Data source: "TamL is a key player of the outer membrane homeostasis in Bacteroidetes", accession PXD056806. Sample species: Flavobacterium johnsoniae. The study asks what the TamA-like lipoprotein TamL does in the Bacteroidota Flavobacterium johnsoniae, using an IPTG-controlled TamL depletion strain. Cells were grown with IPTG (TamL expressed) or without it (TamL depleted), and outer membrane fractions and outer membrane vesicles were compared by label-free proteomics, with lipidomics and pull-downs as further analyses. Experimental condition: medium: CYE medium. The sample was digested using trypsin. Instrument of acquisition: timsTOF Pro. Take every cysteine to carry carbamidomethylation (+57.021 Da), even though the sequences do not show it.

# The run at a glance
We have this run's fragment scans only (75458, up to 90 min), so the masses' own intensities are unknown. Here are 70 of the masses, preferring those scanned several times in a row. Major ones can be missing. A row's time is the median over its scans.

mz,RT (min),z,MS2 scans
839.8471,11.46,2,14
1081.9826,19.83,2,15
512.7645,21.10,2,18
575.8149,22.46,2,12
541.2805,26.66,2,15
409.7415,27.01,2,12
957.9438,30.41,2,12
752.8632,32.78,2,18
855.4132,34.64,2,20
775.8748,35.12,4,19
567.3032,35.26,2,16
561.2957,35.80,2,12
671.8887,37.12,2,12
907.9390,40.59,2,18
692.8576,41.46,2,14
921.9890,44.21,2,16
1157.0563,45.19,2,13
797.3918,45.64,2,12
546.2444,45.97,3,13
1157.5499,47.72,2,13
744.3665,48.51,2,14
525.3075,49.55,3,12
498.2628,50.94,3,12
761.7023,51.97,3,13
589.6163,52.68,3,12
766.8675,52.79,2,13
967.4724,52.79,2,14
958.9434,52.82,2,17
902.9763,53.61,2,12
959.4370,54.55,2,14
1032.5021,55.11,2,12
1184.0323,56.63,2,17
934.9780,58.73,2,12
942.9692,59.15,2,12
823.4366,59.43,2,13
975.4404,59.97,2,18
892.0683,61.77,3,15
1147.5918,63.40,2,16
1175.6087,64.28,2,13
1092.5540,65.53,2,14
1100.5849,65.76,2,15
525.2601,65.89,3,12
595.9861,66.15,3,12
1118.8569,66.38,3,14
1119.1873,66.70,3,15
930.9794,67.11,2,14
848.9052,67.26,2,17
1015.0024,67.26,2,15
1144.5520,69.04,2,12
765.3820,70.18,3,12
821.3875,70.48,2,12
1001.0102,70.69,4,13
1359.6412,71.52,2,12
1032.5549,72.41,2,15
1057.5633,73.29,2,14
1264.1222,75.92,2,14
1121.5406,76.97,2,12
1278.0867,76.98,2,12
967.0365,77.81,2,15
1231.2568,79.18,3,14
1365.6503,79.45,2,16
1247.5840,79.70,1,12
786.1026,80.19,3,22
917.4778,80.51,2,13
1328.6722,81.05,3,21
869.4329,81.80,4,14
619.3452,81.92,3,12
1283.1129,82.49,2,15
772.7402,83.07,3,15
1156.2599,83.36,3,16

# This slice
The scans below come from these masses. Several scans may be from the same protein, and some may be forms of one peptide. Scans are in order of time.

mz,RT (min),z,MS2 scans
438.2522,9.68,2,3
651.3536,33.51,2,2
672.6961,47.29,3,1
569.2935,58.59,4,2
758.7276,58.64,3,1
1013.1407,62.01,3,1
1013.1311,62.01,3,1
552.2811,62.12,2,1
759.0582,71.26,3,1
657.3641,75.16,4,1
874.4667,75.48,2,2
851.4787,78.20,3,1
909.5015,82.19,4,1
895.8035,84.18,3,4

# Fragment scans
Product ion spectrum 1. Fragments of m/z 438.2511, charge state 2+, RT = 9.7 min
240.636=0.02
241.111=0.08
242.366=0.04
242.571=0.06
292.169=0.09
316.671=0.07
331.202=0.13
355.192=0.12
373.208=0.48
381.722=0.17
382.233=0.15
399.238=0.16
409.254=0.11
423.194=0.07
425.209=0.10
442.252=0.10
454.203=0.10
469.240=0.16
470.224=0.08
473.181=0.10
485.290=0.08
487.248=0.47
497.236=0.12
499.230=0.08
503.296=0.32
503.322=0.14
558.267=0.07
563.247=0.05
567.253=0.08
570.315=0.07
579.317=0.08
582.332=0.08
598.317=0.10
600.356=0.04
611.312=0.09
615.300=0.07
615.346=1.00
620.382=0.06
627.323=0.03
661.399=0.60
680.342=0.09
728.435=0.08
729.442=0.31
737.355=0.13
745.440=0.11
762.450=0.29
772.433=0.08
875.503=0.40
What each peak is: {"373.208": "y3", "487.248": "y4", "615.346": "y5", "728.435": "y6", "503.296": "b4", "600.356": "b5", "355.192": "y3-H2O", "469.240": "y4-H2O", "470.224": "y4-NH3", "598.317": "y5-NH3", "485.290": "b4-H2O", "582.332": "b5-H2O", "292.169": "b5-NH3++", "875.503": "p"}
Ranked matches: {"FIKNPEK": "very likely"}
Protein: ATP-dependent zinc metalloprotease FtsH (ftsH, A5FGN4)

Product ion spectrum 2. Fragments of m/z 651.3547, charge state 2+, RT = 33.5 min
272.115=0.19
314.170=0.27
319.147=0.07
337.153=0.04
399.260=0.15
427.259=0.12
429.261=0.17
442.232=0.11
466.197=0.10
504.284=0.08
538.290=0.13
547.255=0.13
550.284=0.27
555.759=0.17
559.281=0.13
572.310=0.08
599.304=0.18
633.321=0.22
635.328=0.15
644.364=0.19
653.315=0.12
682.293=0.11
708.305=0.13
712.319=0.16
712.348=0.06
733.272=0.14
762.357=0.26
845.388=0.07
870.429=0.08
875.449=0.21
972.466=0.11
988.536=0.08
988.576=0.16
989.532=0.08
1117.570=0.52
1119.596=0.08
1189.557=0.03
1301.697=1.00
What each peak is: {"504.284": "y4", "633.321": "y5", "762.357": "y6", "875.449": "y7", "988.536": "y8", "1117.570": "y9", "559.281": "y9++", "314.170": "b3", "427.259": "b4", "550.284": "y9-H2O++", "399.260": "a4", "1301.697": "p", "989.532": "y8 13C"}
Ranked matches: {"AIEILEENKDK": "near certain"}
Protein: ATP-dependent zinc metalloprotease FtsH (ftsH, A5FGN4)

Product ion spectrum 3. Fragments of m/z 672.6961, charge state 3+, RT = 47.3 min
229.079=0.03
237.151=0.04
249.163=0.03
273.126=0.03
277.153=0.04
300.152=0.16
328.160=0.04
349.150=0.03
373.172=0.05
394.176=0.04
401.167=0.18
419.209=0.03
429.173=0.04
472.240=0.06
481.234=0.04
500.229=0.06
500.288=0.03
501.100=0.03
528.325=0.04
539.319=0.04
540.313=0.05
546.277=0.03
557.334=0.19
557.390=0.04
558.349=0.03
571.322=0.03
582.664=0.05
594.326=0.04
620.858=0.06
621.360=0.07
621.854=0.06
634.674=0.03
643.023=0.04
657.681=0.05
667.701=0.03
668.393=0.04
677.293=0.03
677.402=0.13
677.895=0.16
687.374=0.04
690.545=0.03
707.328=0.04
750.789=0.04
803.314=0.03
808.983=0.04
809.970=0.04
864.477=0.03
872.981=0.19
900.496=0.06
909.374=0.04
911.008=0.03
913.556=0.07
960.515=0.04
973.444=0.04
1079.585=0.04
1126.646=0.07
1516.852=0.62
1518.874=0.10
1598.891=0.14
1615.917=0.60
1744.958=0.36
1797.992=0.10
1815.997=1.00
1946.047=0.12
What each peak is: {"557.334": "y5", "913.556": "y8", "1126.646": "y11", "620.858": "y12++", "677.402": "y13++", "1516.852": "y14", "1615.917": "y15", "1744.958": "y16", "872.981": "y16++", "1815.997": "y17", "401.167": "b4", "500.229": "b5", "540.313": "y5-NH3", "668.393": "y13-H2O++", "1598.891": "y15-NH3", "864.477": "y16-NH3++", "1797.992": "y17-H2O", "373.172": "a4", "472.240": "a5", "277.153": "int. YL", "328.160": "int. NAAA", "621.360": "y12++ 13C"}
Ranked matches: {"AEAEVYLNAAALKDPANKK": "near certain"}
Protein: ATP-dependent zinc metalloprotease FtsH (ftsH, A5FGN4)

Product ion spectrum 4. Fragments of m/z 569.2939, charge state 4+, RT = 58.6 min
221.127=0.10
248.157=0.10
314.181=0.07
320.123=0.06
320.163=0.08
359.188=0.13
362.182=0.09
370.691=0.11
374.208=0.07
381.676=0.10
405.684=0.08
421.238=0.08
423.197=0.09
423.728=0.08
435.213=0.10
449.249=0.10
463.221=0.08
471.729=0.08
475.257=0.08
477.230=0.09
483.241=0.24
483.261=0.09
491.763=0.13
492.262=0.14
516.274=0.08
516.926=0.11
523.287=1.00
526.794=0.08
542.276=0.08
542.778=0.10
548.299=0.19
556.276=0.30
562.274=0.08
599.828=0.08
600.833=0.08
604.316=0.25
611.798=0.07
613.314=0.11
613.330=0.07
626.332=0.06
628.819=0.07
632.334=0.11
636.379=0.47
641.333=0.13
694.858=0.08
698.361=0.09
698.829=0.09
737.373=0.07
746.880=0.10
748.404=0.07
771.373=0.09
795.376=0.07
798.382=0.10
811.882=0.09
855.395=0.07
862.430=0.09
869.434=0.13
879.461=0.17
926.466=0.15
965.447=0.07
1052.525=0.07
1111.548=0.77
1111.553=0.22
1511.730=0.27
What each peak is: {"248.157": "y2", "523.287": "y4", "636.379": "y5", "879.461": "y7", "314.181": "b3", "869.434": "b8", "435.213": "b8++", "491.763": "b9++", "1111.553": "b10", "556.276": "b10++", "641.333": "b12++", "698.361": "b13++", "359.188": "y3-NH3", "374.208": "y6-NH3++", "862.430": "y7-NH3", "694.858": "y12-NH3++", "483.241": "b9-NH3++", "604.316": "b11-NH3++", "632.334": "b12-H2O++", "492.262": "b9++ 13C"}
Ranked matches: {"ANKGPHYTLEIGNDQIFQTK": "very likely"}
Protein: ATP-dependent zinc metalloprotease FtsH (ftsH, A5FGN4)

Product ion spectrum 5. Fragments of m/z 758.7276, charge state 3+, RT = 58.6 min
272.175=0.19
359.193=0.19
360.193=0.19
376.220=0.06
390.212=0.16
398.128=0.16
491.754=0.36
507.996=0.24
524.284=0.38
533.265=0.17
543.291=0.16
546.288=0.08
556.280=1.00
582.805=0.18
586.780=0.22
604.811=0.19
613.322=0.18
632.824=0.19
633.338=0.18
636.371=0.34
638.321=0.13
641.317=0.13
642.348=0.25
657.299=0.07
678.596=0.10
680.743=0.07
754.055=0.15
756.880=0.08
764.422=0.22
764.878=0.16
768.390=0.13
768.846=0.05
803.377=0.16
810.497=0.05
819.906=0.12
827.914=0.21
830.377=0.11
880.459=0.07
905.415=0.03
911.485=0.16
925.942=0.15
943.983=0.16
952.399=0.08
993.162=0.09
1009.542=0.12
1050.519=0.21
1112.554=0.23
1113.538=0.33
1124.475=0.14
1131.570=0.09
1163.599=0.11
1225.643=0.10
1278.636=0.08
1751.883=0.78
The same neutral mass as scan 4, in a different charge state and at about the same time. Recurring here: scan 4's b9++, b10++ and y5.
What each peak is: {"376.220": "y3", "636.371": "y5", "764.422": "y6", "1050.519": "y9", "1163.599": "y10", "768.390": "b7", "491.754": "b9++", "556.280": "b10++", "819.906": "b15++", "1751.883": "b16", "359.193": "y3-NH3", "638.321": "y11-NH3++", "943.983": "y16-NH3++", "632.824": "b12-NH3++"}
Ranked matches: {"ANKGPHYTLEIGNDQIFQTK": "very likely"}
Protein: ATP-dependent zinc metalloprotease FtsH (ftsH, A5FGN4)

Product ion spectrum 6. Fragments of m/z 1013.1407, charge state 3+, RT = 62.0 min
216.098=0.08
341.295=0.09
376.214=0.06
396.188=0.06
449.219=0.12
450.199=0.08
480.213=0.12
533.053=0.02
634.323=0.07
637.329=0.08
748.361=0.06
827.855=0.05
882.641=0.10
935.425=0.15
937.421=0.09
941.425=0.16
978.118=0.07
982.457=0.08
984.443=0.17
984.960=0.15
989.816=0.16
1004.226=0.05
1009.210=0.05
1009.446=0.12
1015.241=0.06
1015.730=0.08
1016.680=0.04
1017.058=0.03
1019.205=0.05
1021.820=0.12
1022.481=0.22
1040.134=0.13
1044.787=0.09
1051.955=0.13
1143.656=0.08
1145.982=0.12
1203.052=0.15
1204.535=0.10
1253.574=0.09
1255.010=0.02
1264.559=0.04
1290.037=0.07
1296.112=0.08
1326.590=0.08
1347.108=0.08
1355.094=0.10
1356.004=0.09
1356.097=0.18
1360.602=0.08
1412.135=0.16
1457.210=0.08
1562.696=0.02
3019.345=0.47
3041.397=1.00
What each peak is: {"449.219": "y4", "827.855": "y14++", "984.960": "y17++", "1326.590": "y23++", "1355.094": "y24++", "941.425": "y25+++", "216.098": "b2", "634.323": "b6", "748.361": "b7", "982.457": "b9", "937.421": "b17++", "1360.602": "b24++", "935.425": "y8-H2O"}
Ranked matches: {"SQIGFTNSFSTGRPYN(+0.98)DPNQTQFMNGK": "toss-up", "SQIGFTNSFSTGRPYNDPNQTQFMN(+0.98)GK": "long shot"}
Protein: TonB-dependent receptor, plug (Fjoh_4916, A5FA54), if the peptide is right

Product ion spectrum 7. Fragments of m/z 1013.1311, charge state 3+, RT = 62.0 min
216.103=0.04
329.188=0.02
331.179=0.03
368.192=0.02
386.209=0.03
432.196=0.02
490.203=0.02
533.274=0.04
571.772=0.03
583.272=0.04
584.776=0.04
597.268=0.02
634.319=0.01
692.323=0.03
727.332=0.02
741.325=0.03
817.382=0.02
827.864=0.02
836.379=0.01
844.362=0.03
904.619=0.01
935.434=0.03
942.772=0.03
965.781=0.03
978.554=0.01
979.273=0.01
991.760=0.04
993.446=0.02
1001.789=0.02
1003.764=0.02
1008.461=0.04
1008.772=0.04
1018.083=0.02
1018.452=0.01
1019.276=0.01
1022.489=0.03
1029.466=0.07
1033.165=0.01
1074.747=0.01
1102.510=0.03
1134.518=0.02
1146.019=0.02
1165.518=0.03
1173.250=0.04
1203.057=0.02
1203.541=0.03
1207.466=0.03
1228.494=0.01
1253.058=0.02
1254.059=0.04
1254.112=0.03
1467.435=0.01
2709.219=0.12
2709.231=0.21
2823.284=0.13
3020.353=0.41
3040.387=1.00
What each peak is: {"597.268": "y5", "1165.518": "y10", "583.272": "y10++", "827.864": "y14++", "1253.058": "y22++", "2709.219": "y24", "329.188": "b3", "386.209": "b4", "533.274": "b5", "634.319": "b6", "692.323": "b13++", "432.196": "y4-H2O", "368.192": "b4-H2O", "817.382": "b8-H2O"}
Ranked matches: {"SQIGFTNSFSTGRPYNDPNQTQFMN(+0.98)GK": "likely", "SQIGFTNSFSTGRPYNDPN(+0.98)QTQFMNGK": "long shot"}
Protein: TonB-dependent receptor, plug (Fjoh_4916, A5FA54), if the peptide is right

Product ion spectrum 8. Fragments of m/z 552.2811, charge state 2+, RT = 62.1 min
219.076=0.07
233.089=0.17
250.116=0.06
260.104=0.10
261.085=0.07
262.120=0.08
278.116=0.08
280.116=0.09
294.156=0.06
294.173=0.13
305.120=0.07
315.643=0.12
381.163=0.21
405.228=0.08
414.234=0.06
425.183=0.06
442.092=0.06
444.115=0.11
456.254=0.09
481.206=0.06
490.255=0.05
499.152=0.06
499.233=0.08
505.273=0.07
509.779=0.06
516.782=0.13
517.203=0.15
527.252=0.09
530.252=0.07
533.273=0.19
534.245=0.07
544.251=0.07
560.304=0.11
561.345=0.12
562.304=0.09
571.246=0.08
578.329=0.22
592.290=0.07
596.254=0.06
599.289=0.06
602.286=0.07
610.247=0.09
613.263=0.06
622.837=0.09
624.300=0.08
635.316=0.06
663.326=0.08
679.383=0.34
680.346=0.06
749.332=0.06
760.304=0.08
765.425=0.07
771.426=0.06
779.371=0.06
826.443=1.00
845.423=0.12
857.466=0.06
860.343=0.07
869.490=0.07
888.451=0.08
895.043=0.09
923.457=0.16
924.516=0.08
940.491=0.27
What each peak is: {"578.329": "y5", "679.383": "y6", "826.443": "y7", "940.491": "y8", "278.116": "b2", "425.183": "b3", "923.457": "y8-NH3", "260.104": "b2-H2O", "261.085": "b2-NH3", "250.116": "a2"}
Ranked matches: {"YNFTNGIFK": "near certain"}
Protein: TonB-dependent receptor, plug (Fjoh_4916, A5FA54)

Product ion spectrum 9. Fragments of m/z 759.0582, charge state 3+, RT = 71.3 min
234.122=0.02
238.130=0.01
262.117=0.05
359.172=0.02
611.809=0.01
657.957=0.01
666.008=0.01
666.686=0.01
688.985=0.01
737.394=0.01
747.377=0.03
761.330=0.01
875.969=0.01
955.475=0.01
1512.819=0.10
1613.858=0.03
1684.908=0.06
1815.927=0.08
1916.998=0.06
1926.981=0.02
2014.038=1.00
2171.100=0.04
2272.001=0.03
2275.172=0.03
What each peak is: {"1512.819": "y14", "1613.858": "y15", "1684.908": "y16", "1815.927": "y17", "1916.998": "y18", "2014.038": "y19", "262.117": "b2", "359.172": "b3", "234.122": "a2"}
Ranked matches: {"NFPTMATPSFVANHNLSVVTK": "very likely"}
Protein: TonB-dependent receptor, plug (Fjoh_4916, A5FA54)

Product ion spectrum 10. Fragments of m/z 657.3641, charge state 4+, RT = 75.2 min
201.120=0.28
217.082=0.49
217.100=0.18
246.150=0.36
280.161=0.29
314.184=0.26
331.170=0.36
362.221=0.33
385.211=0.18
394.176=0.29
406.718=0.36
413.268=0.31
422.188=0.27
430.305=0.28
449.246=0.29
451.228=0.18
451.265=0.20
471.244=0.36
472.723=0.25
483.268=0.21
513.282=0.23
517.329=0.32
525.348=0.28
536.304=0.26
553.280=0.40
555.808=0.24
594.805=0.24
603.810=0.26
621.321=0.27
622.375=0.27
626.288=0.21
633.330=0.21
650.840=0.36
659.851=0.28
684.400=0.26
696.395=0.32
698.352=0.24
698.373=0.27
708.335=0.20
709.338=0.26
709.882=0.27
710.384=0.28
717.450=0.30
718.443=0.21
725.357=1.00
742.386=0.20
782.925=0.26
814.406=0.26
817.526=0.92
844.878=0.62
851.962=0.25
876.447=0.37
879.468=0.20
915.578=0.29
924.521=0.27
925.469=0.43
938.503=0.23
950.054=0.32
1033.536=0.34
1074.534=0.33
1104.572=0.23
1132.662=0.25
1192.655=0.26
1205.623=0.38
What each peak is: {"633.330": "y6", "1033.536": "y10", "1104.572": "y11", "1205.623": "y12", "659.851": "y13++", "851.962": "y17++", "513.282": "b4", "924.521": "b8", "555.808": "b10++", "594.805": "y12-NH3++", "650.840": "y13-H2O++", "1192.655": "b11-NH3"}
Ranked matches: {"LRENINALDAVVITAGTLESGDKAR": "very likely"}
Protein: TonB-dependent receptor, plug (Fjoh_4916, A5FA54)

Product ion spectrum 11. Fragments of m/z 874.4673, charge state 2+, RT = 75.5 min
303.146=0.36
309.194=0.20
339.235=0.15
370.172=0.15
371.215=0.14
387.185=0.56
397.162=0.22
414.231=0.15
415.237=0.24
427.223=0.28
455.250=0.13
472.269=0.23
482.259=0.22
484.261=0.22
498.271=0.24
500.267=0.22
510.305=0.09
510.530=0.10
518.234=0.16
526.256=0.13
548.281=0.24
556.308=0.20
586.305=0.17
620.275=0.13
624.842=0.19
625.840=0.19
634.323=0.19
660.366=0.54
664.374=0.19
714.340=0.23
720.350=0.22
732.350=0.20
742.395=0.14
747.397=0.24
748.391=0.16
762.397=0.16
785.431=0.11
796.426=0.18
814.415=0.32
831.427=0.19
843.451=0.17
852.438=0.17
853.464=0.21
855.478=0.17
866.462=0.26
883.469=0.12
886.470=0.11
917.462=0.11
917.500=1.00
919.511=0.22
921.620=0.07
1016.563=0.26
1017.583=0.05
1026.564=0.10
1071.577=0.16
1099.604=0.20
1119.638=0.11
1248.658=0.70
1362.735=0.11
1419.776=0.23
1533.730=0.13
What each peak is: {"660.366": "y6", "747.397": "y7", "917.500": "y9", "1016.563": "y10", "1248.658": "y12", "387.185": "b4", "500.267": "b5", "732.350": "b7", "831.427": "b8", "843.451": "y8-NH3", "1099.604": "y11-H2O", "482.259": "b5-H2O", "714.340": "b7-H2O", "415.237": "int. IGLM"}
Ranked matches: {"TDIGLMTVGLSLGNTQK": "very likely"}
Protein: TonB-dependent receptor, plug (Fjoh_4916, A5FA54)

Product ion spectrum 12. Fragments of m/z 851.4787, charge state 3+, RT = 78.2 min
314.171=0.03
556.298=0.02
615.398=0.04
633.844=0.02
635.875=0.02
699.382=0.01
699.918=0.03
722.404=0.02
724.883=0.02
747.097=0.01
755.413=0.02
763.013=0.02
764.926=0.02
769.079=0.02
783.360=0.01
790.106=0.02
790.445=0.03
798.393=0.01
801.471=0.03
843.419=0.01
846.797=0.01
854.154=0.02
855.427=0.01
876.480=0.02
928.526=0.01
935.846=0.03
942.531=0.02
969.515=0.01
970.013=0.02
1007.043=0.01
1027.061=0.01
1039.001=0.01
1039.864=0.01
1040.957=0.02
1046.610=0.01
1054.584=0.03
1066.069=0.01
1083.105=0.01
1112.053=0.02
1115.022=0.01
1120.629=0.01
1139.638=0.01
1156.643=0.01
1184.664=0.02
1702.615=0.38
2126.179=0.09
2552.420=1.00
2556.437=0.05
Compared with scan 2, this peptide measures about 1250.72 Da heavier. The peaks in common include scan 2's b3. Shifted by that mass, divided by the ion's charge: that scan's y7 to 2126.179 (y18 here), y9++ to 1184.664 (y20++ here).
What each peak is: {"615.398": "y5", "801.471": "y7", "1156.643": "y10", "942.531": "y16++", "1007.043": "y17++", "2126.179": "y18", "1184.664": "y20++", "790.106": "y20+++", "314.171": "b3", "876.480": "b15++", "969.515": "b17++", "1139.638": "y10-NH3", "1054.584": "y18-H2O++", "633.844": "b11-NH3++", "2552.420": "p", "790.445": "y20+++ 13C", "970.013": "b17++ 13C"}
Ranked matches: {"AIEILEENKDKLNQLADILIEK": "very likely"}
Protein: ATP-dependent zinc metalloprotease FtsH (ftsH, A5FGN4)

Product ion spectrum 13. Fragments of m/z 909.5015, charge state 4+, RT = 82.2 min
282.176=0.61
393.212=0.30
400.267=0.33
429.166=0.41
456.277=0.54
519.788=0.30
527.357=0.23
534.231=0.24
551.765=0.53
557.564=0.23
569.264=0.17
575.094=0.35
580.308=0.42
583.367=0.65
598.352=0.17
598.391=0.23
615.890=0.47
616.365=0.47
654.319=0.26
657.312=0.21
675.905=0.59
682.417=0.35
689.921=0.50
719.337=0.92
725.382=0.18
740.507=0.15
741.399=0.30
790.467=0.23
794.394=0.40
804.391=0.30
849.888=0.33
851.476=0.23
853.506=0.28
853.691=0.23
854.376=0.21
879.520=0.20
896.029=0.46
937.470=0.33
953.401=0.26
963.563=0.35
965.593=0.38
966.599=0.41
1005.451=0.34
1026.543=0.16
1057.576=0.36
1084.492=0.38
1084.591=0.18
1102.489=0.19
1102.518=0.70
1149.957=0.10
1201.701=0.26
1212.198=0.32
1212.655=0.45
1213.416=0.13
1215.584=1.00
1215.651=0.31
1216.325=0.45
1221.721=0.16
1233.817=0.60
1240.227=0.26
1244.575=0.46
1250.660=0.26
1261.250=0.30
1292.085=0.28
What each peak is: {"719.337": "y7", "1005.451": "y10", "1102.518": "y11", "551.765": "y11++", "1215.584": "y12", "527.357": "b5", "965.593": "b9", "583.367": "b11++", "1084.492": "y11-H2O", "1201.701": "b25-H2O++", "966.599": "b9 13C"}
Ranked matches: {"VSVLKPLDIVTTAGSAGNIVAALQTLPGTQSVGEDGR": "toss-up"}
Protein: TonB-dependent receptor, plug (Fjoh_4916, A5FA54), if the peptide is right

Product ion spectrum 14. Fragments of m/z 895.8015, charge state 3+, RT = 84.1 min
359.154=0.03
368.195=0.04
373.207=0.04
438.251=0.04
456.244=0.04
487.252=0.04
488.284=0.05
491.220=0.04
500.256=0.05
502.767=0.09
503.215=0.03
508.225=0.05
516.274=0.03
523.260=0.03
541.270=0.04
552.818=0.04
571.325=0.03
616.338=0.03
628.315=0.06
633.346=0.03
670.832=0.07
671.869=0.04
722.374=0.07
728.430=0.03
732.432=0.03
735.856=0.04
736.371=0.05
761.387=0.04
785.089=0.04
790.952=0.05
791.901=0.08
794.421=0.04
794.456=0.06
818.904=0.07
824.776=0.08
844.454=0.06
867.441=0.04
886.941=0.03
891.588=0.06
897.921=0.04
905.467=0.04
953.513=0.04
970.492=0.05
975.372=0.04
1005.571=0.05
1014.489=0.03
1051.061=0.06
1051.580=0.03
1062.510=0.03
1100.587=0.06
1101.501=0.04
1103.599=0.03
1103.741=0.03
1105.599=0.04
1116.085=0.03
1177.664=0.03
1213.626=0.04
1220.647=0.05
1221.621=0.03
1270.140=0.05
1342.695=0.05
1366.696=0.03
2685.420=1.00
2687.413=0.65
What each peak is: {"373.207": "y3", "487.252": "y4", "728.430": "y6", "438.251": "y7++", "502.767": "y8++", "1103.599": "y9", "1051.061": "y18++", "456.244": "b5", "970.492": "b10", "670.832": "b13++", "791.901": "b15++", "1270.140": "b23++", "541.270": "b11-H2O++"}
Ranked matches: {"DVAGLEGAKEEIQEIVEFLKNPEK": "very likely"}
Protein: ATP-dependent zinc metalloprotease FtsH (ftsH, A5FGN4)

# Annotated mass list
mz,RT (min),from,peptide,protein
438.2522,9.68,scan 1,FIKNPEK,ftsH
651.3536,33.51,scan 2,AIEILEENKDK,ftsH
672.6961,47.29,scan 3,AEAEVYLNAAALKDPANKK,ftsH
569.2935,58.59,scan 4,ANKGPHYTLEIGNDQIFQTK,ftsH
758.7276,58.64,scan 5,ANKGPHYTLEIGNDQIFQTK,ftsH
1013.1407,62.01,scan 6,SQIGFTNSFSTGRPYN(+0.98)DPNQTQFMNGK (uncertain),"TonB-dependent receptor, plug (A5FA54), if the peptide is right"
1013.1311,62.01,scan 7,SQIGFTNSFSTGRPYNDPNQTQFMN(+0.98)GK (uncertain),"TonB-dependent receptor, plug (A5FA54), if the peptide is right"
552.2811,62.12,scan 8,YNFTNGIFK,"TonB-dependent receptor, plug (A5FA54)"
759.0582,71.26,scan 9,NFPTMATPSFVANHNLSVVTK,"TonB-dependent receptor, plug (A5FA54)"
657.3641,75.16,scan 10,LRENINALDAVVITAGTLESGDKAR,"TonB-dependent receptor, plug (A5FA54)"
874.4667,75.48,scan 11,TDIGLMTVGLSLGNTQK,"TonB-dependent receptor, plug (A5FA54)"
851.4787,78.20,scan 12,AIEILEENKDKLNQLADILIEK,ftsH
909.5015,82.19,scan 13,VSVLKPLDIVTTAGSAGNIVAALQTLPGTQSVGEDGR (uncertain),"TonB-dependent receptor, plug (A5FA54), if the peptide is right"
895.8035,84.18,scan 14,DVAGLEGAKEEIQEIVEFLKNPEK,ftsH

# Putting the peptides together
- Scans 1, 2, 3, 4, 5, 12 and 14: 6 peptides of ATP-dependent zinc metalloprotease FtsH (ftsH, A5FGN4). These scans cover residues 68-86, 95-114, 193-216 and 594-615 of its 641 residues.
- Scans 8, 9, 10 and 11: 4 peptides of TonB-dependent receptor, plug (Fjoh_4916, A5FA54). These scans cover residues 94-118, 232-248, 291-299 and 583-603 of its 719 residues. Scans 6, 7 and 13 may belong here too.